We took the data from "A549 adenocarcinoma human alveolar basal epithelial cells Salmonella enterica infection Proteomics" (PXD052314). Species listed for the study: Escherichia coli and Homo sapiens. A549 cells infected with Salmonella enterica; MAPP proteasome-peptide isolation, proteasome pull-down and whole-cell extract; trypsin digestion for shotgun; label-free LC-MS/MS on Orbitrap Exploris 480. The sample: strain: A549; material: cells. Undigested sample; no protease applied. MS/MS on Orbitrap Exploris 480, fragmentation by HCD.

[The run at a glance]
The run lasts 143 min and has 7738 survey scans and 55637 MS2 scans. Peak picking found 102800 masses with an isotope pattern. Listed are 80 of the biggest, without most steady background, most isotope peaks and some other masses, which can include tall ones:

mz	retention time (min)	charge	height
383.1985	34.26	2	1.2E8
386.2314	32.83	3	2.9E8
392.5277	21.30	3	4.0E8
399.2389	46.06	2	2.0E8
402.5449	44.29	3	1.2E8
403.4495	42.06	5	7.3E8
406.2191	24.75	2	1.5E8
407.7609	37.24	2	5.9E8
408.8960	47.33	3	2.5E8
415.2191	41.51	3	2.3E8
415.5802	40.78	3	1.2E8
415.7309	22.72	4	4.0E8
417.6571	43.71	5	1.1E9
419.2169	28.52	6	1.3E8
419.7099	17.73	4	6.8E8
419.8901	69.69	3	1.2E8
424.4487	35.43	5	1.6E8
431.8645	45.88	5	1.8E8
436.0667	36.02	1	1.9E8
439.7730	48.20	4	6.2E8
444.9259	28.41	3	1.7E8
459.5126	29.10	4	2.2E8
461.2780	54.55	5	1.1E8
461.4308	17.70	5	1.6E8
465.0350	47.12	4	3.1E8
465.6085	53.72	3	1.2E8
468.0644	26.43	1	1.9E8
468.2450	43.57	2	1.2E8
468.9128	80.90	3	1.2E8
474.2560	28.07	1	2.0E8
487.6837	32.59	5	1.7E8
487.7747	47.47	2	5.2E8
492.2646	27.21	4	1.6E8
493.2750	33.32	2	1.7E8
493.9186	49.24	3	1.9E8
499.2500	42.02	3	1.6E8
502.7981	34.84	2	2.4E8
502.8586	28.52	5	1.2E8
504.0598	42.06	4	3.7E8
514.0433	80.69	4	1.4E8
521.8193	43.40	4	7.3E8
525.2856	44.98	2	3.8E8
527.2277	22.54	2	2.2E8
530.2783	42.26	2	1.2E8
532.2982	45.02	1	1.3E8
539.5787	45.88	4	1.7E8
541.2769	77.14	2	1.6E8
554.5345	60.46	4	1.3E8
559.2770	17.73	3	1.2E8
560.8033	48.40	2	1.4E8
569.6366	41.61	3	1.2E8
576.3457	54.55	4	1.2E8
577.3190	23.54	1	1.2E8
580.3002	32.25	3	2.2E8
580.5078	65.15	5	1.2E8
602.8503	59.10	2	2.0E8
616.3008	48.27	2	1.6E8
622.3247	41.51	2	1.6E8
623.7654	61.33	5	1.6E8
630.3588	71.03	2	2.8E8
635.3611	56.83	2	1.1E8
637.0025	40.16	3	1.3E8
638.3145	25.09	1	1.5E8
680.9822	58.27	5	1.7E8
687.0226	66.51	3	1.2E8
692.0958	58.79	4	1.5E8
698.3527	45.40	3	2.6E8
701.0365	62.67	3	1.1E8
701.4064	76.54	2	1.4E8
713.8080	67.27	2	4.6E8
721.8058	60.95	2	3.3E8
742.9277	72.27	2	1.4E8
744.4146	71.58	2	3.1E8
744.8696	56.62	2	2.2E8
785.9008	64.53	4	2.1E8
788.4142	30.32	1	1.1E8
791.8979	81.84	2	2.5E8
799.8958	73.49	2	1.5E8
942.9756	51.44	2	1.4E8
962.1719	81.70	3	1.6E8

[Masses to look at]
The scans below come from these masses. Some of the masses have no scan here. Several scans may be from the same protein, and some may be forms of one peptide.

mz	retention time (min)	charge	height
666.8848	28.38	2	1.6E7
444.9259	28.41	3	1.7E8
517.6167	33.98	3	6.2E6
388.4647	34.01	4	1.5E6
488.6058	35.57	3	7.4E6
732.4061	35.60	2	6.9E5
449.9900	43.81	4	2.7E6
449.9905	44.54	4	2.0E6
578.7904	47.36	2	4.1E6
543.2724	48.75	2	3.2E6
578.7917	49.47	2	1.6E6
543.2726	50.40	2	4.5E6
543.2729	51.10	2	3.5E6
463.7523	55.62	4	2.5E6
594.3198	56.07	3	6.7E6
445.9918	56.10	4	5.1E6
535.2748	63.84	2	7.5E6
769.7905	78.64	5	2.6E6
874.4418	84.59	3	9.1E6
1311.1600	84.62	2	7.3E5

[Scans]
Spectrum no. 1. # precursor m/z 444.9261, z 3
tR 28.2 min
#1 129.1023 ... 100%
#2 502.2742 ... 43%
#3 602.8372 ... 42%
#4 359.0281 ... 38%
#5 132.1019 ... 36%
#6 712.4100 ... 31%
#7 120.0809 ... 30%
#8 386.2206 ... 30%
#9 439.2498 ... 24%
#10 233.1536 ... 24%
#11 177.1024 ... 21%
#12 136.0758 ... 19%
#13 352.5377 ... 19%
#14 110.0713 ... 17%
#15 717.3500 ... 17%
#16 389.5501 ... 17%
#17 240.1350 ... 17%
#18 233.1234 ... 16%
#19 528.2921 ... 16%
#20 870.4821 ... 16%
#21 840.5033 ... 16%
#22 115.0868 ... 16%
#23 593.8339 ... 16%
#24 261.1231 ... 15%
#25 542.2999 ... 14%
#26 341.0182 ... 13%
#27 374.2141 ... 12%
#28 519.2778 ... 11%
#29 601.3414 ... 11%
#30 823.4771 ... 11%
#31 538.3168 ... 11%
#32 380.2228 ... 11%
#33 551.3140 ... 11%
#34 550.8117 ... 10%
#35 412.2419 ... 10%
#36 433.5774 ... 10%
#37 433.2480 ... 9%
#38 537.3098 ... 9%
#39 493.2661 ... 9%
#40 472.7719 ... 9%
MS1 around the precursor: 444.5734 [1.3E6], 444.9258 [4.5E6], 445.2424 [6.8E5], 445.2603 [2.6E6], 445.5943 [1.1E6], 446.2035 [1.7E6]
Fragment matches:
  132.1019 y1
  136.0758 immonium Y
  240.1350 b2-H2O
  412.2419 b7-NH3 2+
  439.2498 p-NH3 3+
  493.2661 y4
  538.3168 y9 2+
  542.2999 b9-NH3 2+
  550.8117 b9 2+
  551.3140 b9 2+ isotope
  593.8339 y10-H2O 2+
  601.3414 b10 2+
  602.8372 y10 2+
  712.4100 b6
  823.4771 b7-NH3
  840.5033 b7
Suggested sequence: KEGRQIKPYTL
Estimated confidence: 0.99

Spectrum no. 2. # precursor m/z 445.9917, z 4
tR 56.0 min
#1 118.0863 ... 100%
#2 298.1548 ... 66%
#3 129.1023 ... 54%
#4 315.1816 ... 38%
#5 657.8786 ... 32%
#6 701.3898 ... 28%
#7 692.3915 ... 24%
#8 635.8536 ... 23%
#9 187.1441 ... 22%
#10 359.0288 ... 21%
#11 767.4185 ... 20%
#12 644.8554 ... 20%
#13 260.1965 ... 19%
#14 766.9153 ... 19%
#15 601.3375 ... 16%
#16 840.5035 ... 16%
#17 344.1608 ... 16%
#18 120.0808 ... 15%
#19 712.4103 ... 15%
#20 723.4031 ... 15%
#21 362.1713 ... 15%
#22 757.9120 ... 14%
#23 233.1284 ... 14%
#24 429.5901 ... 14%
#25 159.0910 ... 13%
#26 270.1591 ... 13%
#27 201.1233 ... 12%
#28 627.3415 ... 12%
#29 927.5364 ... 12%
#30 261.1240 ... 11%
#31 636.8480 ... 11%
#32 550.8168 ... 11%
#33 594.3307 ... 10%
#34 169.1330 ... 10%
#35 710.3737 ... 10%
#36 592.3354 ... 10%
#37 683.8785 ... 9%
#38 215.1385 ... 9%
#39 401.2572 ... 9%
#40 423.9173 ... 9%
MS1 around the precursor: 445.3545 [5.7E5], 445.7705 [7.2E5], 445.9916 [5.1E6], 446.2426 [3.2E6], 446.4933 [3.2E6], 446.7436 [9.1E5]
Compared with scan 1, the neutral mass is about 448.18 Da heavier. Recurring here: scan 1's b6, b7, b9 2+ and b10 2+.
Fragment matches:
  118.0863 y1
  344.1608 PYT-H2O internal
  362.1713 PYT internal
  550.8168 b9 2+
  592.3354 b10-H2O 2+
  601.3375 b10 2+
  657.8786 b11 2+
  712.4103 b6
  723.4031 b12 2+
  757.9120 b13-H2O 2+
  766.9153 b13 2+
  767.4185 b13 2+ isotope
  840.5035 b7
Suggested sequence: KEGRQIKPYTLMSMV
Estimated confidence: 0.99

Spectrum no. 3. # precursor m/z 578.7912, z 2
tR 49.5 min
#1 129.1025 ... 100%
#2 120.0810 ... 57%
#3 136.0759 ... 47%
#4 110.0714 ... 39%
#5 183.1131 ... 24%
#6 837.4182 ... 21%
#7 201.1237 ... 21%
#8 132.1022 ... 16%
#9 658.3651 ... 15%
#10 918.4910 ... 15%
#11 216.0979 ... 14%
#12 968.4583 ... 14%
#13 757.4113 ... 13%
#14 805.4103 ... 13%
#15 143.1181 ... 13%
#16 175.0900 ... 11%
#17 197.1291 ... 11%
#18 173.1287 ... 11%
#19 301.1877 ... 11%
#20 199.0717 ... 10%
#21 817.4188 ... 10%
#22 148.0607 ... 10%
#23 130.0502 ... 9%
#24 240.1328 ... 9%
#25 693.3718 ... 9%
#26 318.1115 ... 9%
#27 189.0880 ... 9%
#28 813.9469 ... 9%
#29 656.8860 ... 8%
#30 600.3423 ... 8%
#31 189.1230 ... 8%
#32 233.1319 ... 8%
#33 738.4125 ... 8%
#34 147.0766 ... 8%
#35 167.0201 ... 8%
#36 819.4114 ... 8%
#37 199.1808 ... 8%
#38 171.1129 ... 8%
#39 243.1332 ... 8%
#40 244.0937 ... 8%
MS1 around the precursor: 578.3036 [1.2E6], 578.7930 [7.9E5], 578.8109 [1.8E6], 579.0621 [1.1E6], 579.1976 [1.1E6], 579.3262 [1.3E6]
Fragment matches:
  136.0759 immonium Y
  171.1129 y2-H2O
  189.1230 y2
  819.4114 b7-H2O
  837.4182 b7
  968.4583 b8
Suggested sequence: KPYTLM(+15.99)SMVA
Estimated confidence: 0.60

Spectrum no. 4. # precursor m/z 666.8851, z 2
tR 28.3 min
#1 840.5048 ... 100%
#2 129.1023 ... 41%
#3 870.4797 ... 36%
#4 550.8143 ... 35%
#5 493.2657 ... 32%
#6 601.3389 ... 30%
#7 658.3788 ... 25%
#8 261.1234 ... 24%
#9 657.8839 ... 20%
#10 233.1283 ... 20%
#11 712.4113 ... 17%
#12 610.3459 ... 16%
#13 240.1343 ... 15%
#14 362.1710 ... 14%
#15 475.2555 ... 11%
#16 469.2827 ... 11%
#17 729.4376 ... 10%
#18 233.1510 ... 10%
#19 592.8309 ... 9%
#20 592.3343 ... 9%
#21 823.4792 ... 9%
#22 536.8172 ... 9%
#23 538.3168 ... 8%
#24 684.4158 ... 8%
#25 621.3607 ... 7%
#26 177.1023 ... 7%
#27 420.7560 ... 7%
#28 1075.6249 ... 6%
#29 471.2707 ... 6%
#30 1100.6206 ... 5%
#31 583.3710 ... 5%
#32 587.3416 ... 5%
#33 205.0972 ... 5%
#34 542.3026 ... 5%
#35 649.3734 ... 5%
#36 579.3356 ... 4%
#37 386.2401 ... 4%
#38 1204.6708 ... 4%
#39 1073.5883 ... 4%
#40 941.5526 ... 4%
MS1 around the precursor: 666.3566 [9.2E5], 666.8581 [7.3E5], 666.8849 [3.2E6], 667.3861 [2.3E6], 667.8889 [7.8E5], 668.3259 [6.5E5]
The same neutral mass as scan 1, at another charge and at about the same time. Recurring here: scan 1's b6, b7, b9 2+, b10 2+, y4 and y9 2+.
Fragment matches:
  233.1283 PY-CO internal
  233.1510 y2
  240.1343 b2-H2O
  261.1234 PY internal
  362.1710 PYT internal
  420.7560 b7 2+
  469.2827 b8 2+
  471.2707 b4
  475.2555 y4-H2O
  493.2657 y4
  538.3168 y9 2+
  542.3026 b9-NH3 2+
  550.8143 b9 2+
  592.3343 b10-H2O 2+
  592.8309 b10-NH3 2+
  601.3389 b10 2+
  621.3607 y5
  657.8839 p-H2O 2+
  658.3788 p-NH3 2+
  684.4158 a6
  712.4113 b6
  823.4792 b7-NH3
  840.5048 b7
  1075.6249 y9
  1100.6206 b9
  1204.6708 y10
Suggested sequence: KEGRQIKPYTL
Estimated confidence: 0.99

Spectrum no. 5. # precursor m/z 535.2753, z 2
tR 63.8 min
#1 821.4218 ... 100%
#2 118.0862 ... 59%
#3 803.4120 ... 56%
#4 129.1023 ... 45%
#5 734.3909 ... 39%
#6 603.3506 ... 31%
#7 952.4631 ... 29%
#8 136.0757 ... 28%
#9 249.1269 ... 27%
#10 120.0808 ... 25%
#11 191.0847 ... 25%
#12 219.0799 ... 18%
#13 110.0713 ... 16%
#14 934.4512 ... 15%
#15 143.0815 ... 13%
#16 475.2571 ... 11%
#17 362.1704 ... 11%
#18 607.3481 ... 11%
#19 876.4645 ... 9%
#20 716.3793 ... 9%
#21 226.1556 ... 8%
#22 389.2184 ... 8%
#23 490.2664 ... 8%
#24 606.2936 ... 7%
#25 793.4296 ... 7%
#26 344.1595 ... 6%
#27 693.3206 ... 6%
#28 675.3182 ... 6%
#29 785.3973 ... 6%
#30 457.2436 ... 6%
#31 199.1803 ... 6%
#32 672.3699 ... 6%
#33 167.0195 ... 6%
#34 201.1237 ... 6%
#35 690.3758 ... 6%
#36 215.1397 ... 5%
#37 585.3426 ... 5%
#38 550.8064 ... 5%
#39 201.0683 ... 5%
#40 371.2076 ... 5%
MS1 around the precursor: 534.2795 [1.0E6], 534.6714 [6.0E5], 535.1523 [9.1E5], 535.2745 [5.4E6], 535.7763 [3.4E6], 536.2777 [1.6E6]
Fragment matches:
  118.0862 y1
  136.0757 immonium Y
  191.0847 MS-CO internal
  201.0683 MS-H2O internal
  215.1397 TL internal
  219.0799 MS internal
  226.1556 b2
  249.1269 y2
  344.1595 PYT-H2O internal
  362.1704 PYT internal
  371.2076 b3-H2O
  389.2184 b3
  475.2571 PYTL internal
  490.2664 b4
  585.3426 b5-H2O
  603.3506 b5
  606.2936 PYTLM internal
  716.3793 b6-H2O
  734.3909 b6
  793.4296 a7
  803.4120 b7-H2O
  821.4218 b7
  934.4512 b8-H2O
  952.4631 b8
Suggested sequence: KPYTLMSMV
Estimated confidence: 0.99

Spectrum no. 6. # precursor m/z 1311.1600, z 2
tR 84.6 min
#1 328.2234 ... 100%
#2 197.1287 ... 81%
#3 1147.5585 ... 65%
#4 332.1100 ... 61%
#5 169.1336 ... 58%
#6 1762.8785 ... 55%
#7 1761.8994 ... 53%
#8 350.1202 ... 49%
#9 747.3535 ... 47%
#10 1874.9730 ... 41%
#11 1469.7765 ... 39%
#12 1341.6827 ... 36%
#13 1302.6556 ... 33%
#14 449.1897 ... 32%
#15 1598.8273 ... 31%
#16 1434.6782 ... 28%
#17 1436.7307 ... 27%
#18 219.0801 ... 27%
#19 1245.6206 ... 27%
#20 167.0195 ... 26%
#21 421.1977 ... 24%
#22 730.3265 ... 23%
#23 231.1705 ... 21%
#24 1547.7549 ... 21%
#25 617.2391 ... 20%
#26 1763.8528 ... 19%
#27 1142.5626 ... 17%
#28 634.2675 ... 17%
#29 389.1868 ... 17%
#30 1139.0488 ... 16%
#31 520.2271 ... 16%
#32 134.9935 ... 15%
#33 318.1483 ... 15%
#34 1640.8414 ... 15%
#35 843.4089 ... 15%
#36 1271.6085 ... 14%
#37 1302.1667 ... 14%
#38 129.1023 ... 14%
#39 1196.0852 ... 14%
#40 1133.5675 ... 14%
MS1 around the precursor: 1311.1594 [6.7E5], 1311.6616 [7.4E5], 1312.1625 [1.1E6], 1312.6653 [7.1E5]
Fragment matches:
  169.1336 PV-CO internal
  197.1287 PV internal
  219.0801 b2
  231.1705 y2
  318.1483 SMV internal
  328.2234 y3
  332.1100 b3-H2O
  350.1202 b3
  389.1868 SMVA internal
  421.1977 a4
  449.1897 b4
  520.2271 b5
  617.2391 b6-NH3
  634.2675 b6
  730.3265 b7-NH3
  747.3535 b7
  843.4089 b8-NH3
  1139.0488 b19-NH3 2+
  1147.5585 b19 2+
  1196.0852 b20 2+
  1245.6206 b21 2+
  1302.1667 p-H2O 2+
  1302.6556 p-NH3 2+
  1341.6827 y11
  1436.7307 b12
  1469.7765 y12
  1598.8273 y13
  1640.8414 b14
  1761.8994 y14
  1874.9730 y15
Suggested sequence: MSMVANLLYEKRFGPYYTEPVI
Estimated confidence: 0.99

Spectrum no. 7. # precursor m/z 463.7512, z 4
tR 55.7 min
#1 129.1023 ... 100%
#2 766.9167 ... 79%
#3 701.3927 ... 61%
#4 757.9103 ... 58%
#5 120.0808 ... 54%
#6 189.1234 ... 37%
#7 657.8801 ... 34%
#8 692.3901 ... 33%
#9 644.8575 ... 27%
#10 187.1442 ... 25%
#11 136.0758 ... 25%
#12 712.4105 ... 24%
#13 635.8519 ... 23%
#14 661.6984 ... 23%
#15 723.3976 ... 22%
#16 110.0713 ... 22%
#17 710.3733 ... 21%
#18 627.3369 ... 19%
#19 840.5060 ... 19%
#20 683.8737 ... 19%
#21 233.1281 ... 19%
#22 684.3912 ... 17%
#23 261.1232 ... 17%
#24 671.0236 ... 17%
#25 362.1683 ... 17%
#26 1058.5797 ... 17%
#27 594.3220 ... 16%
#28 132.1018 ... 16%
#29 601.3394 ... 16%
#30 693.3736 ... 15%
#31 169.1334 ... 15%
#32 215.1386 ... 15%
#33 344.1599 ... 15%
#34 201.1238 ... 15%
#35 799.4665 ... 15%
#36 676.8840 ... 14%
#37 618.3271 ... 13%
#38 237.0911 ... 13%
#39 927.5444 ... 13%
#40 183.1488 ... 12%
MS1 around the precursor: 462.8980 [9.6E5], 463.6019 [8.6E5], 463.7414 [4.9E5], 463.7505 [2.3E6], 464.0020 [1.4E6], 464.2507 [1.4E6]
Compared with scan 2, the neutral mass is about 71.04 Da heavier. The peaks in common include scan 2's b6, b7, b10 2+, b11 2+, b12 2+ and b13 2+. Moved by the same mass: scan 2's y1 to 189.1234 (y2 here).
Fragment matches:
  136.0758 immonium Y
  189.1234 y2
  344.1599 PYT-H2O internal
  362.1683 PYT internal
  601.3394 b10 2+
  618.3271 y11-H2O 2+
  627.3369 y11 2+
  657.8801 b11 2+
  712.4105 b6
  723.3976 b12 2+
  757.9103 b13-H2O 2+
  766.9167 b13 2+
  840.5060 b7
Suggested sequence: KEGRQIKPYTLMSMVA
Estimated confidence: 0.99

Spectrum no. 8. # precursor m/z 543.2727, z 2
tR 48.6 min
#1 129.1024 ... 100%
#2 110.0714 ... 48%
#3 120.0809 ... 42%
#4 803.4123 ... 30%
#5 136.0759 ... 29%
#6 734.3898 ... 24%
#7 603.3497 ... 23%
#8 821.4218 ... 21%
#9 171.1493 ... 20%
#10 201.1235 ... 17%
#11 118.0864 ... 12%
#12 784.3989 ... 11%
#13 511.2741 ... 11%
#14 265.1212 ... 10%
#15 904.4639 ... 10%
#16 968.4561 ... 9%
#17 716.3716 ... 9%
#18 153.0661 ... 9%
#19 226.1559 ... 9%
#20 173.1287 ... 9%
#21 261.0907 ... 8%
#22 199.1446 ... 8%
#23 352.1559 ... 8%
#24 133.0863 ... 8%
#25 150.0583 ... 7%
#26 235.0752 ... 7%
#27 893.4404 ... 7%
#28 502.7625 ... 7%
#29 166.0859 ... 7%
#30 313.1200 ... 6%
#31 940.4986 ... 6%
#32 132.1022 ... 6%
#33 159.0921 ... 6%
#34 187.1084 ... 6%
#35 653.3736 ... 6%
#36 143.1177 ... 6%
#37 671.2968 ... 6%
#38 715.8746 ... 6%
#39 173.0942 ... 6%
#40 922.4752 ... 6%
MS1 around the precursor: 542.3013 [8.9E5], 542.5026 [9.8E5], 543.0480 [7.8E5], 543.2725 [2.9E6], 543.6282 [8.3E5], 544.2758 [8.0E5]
Compared with scan 5, this peptide measures about 15.99 Da heavier. Recurring here: scan 5's b2, b5, b6, b7 and y1. Shifted by that mass: scan 5's b8 to 968.4561, y2 to 265.1212.
Fragment matches:
  118.0864 y1
  136.0759 immonium Y
  201.1235 y2-CH4SO
  226.1559 b2
  265.1212 y2
  352.1559 y3
  511.2741 p-CH4SO 2+
  603.3497 b5
  734.3898 b6
  803.4123 b7-H2O
  821.4218 b7
  893.4404 y8-CH4SO
  904.4639 b8-CH4SO
  968.4561 b8
Suggested sequence: KPYTLMSM(+15.99)V
Estimated confidence: 0.99

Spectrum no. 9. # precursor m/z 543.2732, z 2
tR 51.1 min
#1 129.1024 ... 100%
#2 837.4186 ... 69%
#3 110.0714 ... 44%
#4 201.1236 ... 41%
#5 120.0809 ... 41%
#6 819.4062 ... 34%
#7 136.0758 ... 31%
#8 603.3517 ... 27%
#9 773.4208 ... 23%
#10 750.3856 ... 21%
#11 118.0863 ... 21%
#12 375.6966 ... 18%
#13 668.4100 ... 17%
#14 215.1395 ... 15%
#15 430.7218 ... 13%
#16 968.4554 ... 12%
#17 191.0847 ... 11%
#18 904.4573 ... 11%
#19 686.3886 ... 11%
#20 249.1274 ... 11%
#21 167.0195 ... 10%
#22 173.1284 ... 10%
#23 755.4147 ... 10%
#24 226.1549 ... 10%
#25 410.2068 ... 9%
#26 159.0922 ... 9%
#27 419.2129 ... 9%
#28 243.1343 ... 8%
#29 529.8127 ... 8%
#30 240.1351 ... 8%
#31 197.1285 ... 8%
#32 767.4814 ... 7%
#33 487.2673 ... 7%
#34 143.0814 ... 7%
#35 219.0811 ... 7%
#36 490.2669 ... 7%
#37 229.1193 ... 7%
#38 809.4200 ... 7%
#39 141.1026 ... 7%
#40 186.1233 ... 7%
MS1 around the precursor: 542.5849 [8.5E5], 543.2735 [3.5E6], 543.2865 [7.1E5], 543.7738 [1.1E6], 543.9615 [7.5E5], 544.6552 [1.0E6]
The same precursor as scan 8, but 3 min later. A modification may sit on another residue here, which would move the fragments between the two sites. Recurring here: scan 8's b2, b5, b8 and y1.
Fragment matches:
  118.0863 y1
  136.0758 immonium Y
  226.1549 b2
  249.1274 y2
  375.6966 b6 2+
  410.2068 b7-H2O 2+
  419.2129 b7 2+
  490.2669 b4
  603.3517 b5
  686.3886 b6-CH4SO
  750.3856 b6
  773.4208 b7-CH4SO
  809.4200 a7
  819.4062 b7-H2O
  837.4186 b7
  904.4573 b8-CH4SO
  968.4554 b8
Suggested sequence: KPYTLM(+15.99)SMV
Estimated confidence: 0.99

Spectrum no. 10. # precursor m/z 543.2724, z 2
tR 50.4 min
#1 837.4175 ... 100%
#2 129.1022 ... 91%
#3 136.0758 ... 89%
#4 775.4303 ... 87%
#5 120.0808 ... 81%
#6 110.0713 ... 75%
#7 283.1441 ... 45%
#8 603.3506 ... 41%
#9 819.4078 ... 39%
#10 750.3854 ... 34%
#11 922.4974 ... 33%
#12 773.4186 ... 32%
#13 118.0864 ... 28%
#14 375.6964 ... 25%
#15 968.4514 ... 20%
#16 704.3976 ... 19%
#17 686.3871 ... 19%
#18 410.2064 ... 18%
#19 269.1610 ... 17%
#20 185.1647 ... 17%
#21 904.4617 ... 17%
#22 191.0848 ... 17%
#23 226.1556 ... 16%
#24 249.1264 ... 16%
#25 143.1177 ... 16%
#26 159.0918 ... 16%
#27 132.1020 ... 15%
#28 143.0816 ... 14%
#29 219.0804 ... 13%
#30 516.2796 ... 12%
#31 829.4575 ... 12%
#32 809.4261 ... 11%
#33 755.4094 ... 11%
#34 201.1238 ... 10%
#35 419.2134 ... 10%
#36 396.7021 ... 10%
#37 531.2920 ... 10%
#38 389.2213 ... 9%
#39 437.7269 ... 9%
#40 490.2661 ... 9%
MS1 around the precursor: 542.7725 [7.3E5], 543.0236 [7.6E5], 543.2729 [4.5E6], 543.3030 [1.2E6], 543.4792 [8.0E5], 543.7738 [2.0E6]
Same precursor as scan 8, but 2 min later. A modification may sit on another residue here, which would move the fragments between the two sites. The peaks in common include that scan's b2, b5, b8 and y1.
Fragment matches:
  118.0864 y1
  136.0758 immonium Y
  226.1556 b2
  249.1264 y2
  375.6964 b6 2+
  389.2213 b3
  410.2064 b7-H2O 2+
  419.2134 b7 2+
  490.2661 b4
  603.3506 b5
  686.3871 b6-CH4SO
  750.3854 b6
  773.4186 b7-CH4SO
  809.4261 a7
  819.4078 b7-H2O
  837.4175 b7
  904.4617 b8-CH4SO
  968.4514 b8
Suggested sequence: KPYTLM(+15.99)SMV
Estimated confidence: 0.99

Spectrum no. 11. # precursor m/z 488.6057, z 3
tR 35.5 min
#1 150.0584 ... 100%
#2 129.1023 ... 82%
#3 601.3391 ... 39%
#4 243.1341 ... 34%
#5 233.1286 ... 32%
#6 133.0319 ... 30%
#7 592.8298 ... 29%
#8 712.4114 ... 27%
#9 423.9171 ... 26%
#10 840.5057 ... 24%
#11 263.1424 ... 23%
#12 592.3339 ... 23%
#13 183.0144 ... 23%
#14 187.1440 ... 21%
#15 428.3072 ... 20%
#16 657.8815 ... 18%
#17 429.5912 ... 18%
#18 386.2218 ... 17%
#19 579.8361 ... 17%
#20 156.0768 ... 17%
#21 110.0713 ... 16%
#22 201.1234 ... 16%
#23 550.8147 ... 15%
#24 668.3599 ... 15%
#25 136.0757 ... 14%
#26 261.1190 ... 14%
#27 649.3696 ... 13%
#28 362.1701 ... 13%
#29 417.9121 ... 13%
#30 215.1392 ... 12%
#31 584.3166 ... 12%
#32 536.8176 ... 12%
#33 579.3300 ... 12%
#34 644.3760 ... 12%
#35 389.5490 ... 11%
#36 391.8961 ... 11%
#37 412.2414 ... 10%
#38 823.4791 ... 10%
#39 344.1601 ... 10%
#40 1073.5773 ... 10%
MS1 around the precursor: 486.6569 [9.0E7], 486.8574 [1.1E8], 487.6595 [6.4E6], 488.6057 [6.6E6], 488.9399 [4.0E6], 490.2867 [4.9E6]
Against scan 1, the neutral mass is about 131.04 Da heavier. Shared peaks include that scan's b6, b7, b9 2+ and b10 2+. Shifted by that mass, divided by the ion's charge: scan 1's y1 to 263.1424 (y2 here), y10 2+ to 668.3599 (y11 2+ here).
Fragment matches:
  136.0757 immonium Y
  150.0584 y1
  187.1440 TL-CO internal
  215.1392 TL internal
  263.1424 y2
  344.1601 PYT-H2O internal
  362.1701 PYT internal
  412.2414 b7-NH3 2+
  550.8147 b9 2+
  592.3339 b10-H2O 2+
  592.8298 b10-NH3 2+
  601.3391 b10 2+
  649.3696 b11-NH3 2+
  657.8815 b11 2+
  668.3599 y11 2+
  712.4114 b6
  823.4791 b7-NH3
  840.5057 b7
Suggested sequence: KEGRQIKPYTLM
Estimated confidence: 0.99

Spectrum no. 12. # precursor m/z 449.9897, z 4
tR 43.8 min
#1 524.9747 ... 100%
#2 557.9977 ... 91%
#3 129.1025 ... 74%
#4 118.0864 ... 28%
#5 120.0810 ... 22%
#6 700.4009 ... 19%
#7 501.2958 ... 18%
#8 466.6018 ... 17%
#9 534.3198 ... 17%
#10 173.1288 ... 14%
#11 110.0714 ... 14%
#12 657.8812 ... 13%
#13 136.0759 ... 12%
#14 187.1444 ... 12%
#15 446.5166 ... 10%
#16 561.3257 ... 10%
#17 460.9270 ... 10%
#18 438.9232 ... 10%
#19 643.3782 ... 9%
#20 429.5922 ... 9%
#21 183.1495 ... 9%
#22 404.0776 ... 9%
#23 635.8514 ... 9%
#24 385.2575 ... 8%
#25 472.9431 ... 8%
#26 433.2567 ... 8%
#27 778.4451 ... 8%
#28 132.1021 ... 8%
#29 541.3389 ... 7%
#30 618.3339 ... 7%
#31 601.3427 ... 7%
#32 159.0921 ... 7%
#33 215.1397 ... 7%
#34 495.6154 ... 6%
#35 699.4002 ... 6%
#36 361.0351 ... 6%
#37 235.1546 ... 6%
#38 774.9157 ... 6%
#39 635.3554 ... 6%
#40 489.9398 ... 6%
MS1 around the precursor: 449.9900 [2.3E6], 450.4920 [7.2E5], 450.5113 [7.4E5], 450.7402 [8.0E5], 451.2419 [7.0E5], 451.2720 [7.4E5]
Compared with scan 2, the neutral mass is about 15.99 Da heavier. Shared peaks include scan 2's b10 2+, b11 2+ and y1. Moved by the same mass, divided by the ion's charge: that scan's b13 2+ to 774.9157.
Fragment matches:
  118.0864 y1
  136.0759 immonium Y
  438.9232 b11 3+
  601.3427 b10 2+
  657.8812 b11 2+
  774.9157 b13 2+
Suggested sequence: KEGRQIKPYTLM(+15.99)SMV
Estimated confidence: 0.75
Competing matches: KEGRQIKPYTLMSM(+15.99)V (confidence 0.15)
The site of the modification is ambiguous.

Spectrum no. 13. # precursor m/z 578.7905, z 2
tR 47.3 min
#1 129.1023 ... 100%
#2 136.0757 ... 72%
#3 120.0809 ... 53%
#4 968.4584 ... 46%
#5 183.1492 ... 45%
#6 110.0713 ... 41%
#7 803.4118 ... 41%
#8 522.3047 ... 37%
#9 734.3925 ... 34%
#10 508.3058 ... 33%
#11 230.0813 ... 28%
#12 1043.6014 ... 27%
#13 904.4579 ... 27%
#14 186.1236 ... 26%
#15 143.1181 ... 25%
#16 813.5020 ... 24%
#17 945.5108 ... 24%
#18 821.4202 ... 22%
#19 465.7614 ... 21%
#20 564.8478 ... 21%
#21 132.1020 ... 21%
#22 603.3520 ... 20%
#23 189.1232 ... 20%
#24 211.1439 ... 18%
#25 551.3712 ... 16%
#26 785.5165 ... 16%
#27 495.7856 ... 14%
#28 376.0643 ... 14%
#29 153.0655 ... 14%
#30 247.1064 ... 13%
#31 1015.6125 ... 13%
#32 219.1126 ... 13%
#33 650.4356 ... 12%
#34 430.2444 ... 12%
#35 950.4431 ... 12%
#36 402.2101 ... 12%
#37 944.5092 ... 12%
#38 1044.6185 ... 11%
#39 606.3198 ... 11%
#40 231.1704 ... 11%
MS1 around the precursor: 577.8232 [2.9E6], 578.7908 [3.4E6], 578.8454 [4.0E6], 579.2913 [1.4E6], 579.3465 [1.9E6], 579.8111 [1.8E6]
Relative to scan 9, this peptide measures about 71.03 Da heavier. Recurring here: scan 9's b5 and b8. Moved by the same mass: scan 9's b6 to 821.4202 (b7 here), y1 to 189.1232 (y2 here).
Fragment matches:
  136.0757 immonium Y
  189.1232 y2
  402.2101 b7-H2O 2+
  603.3520 b5
  734.3925 b6
  803.4118 b7-H2O
  821.4202 b7
  904.4579 b8-CH4SO
  950.4431 b8-H2O
  968.4584 b8
Suggested sequence: KPYTLMSM(+15.99)VA
Estimated confidence: 0.90

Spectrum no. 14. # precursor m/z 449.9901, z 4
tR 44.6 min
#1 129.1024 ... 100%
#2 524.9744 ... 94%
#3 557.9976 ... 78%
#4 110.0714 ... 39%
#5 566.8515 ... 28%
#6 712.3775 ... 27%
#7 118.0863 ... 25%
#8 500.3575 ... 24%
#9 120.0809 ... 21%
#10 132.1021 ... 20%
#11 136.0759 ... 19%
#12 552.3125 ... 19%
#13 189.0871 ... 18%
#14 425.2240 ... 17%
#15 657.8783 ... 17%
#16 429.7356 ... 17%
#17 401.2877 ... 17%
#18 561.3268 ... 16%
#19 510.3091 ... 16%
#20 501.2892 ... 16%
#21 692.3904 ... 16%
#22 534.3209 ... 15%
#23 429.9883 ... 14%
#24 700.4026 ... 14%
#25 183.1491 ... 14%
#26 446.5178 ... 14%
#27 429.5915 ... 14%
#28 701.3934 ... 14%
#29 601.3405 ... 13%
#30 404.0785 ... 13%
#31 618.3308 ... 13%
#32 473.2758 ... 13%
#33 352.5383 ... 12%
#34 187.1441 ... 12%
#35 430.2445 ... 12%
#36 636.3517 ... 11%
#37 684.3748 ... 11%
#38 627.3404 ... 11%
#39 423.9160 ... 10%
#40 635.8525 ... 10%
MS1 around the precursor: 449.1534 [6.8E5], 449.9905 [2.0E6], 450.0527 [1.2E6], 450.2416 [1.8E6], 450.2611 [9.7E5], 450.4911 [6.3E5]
Fragment matches:
  118.0863 y1
  136.0759 immonium Y
  601.3405 b10 2+
  657.8783 b11 2+
Suggested sequence: KEGRQIKPYTLM(+15.99)SMV
Estimated confidence: 0.30
Competing matches: KEGRQIKPYTLMSM(+15.99)V (confidence 0.25)
The site of the modification is ambiguous.

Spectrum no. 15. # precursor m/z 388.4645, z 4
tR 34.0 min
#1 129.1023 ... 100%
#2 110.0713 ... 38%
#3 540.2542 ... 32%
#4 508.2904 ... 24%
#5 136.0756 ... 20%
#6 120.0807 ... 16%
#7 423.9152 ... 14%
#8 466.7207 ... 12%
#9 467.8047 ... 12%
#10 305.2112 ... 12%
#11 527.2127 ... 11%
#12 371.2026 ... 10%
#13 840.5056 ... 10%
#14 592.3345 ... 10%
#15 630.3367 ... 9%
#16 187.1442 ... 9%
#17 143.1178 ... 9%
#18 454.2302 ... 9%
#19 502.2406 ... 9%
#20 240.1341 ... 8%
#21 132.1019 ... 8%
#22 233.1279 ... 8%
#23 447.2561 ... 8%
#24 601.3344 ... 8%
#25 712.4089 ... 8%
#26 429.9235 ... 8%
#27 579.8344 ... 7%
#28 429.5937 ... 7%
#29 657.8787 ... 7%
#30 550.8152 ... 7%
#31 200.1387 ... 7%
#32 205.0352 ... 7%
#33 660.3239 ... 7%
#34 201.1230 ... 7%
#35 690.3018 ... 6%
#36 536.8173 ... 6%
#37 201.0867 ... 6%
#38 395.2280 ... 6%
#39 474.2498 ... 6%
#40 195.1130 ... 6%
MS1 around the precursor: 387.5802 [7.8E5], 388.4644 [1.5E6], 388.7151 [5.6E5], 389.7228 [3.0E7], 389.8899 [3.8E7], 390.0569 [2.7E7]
Against scan 11, the neutral mass is about 87.03 Da heavier. Shared peaks include that scan's b6, b7, b9 2+, b10 2+ and b11 2+.
Fragment matches:
  136.0756 immonium Y
  240.1341 b2-H2O
  550.8152 b9 2+
  592.3345 b10-H2O 2+
  601.3344 b10 2+
  657.8787 b11 2+
  712.4089 b6
  840.5056 b7
Suggested sequence: KEGRQIKPYTLMS
Estimated confidence: 0.90

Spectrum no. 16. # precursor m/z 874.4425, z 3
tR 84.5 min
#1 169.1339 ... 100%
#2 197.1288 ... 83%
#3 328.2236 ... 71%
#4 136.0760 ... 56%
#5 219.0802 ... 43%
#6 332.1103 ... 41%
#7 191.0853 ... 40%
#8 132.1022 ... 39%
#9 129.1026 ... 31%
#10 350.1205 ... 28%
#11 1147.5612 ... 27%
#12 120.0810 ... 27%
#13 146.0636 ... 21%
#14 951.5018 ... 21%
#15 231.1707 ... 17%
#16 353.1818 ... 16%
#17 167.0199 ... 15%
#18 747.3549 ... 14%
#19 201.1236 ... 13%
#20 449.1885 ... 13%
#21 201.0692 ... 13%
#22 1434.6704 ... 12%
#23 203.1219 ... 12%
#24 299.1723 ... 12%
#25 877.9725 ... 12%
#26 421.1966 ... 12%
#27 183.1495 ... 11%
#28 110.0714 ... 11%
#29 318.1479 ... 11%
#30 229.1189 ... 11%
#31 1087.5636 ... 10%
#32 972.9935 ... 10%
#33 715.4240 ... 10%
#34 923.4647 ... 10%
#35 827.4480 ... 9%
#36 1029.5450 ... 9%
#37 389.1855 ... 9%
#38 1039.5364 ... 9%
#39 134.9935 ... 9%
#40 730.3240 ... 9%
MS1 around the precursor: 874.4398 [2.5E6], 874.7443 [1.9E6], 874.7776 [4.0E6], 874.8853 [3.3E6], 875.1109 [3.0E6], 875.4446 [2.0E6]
Same neutral mass as scan 6, at another charge and at about the same time. Recurring here: that scan's b2, b3, b4, b7, b19 2+, y2 and y3.
Fragment matches:
  120.0810 immonium F
  132.1022 y1
  136.0760 immonium Y
  169.1339 PV-CO internal
  191.0853 a2
  197.1288 PV internal
  201.0692 b2-H2O
  219.0802 b2
  231.1707 y2
  299.1723 ANL internal
  318.1479 SMV internal
  328.2236 y3
  332.1103 b3-H2O
  350.1205 b3
  389.1855 SMVA internal
  421.1966 a4
  449.1885 b4
  730.3240 b7-NH3
  747.3549 b7
  1147.5612 b19 2+
Suggested sequence: MSMVANLLYEKRFGPYYTEPVI
Estimated confidence: 0.90

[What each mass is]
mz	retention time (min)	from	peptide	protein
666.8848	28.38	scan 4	KEGRQIKPYTL	PSMB3
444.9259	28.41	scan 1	KEGRQIKPYTL	PSMB3
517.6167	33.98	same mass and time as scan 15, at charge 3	KEGRQIKPYTLMS	PSMB3
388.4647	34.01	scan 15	KEGRQIKPYTLMS	PSMB3
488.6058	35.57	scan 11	KEGRQIKPYTLM	PSMB3
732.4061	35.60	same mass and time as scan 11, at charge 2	KEGRQIKPYTLM	PSMB3
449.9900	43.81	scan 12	KEGRQIKPYTLM(+15.99)SMV (site uncertain)	PSMB3
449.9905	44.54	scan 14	KEGRQIKPYTLM(+15.99)SMV (only a guess)	PSMB3, if the peptide is right
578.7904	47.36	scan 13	KPYTLMSM(+15.99)VA	PSMB3
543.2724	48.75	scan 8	KPYTLMSM(+15.99)V	PSMB3
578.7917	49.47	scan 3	KPYTLM(+15.99)SMVA (uncertain)	PSMB3, if the peptide is right
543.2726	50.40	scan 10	KPYTLM(+15.99)SMV	PSMB3
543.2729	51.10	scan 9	KPYTLM(+15.99)SMV	PSMB3
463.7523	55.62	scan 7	KEGRQIKPYTLMSMVA	PSMB3
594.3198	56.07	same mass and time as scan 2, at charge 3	KEGRQIKPYTLMSMV	PSMB3
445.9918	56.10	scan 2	KEGRQIKPYTLMSMV	PSMB3
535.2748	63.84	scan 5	KPYTLMSMV	PSMB3
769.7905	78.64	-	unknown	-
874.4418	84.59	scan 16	MSMVANLLYEKRFGPYYTEPVI	PSMB3
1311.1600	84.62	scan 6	MSMVANLLYEKRFGPYYTEPVI	PSMB3

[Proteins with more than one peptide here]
- Scans 1, 2, 4, 5, 6, 7, 8, 9, 10, 11, 12, 13, 15 and 16: 8 peptides of Proteasome subunit beta type-3 (PSMB3, P49720). These scans cover residues 77-109 of its 205 residues. Scans 3 and 14 may belong here too.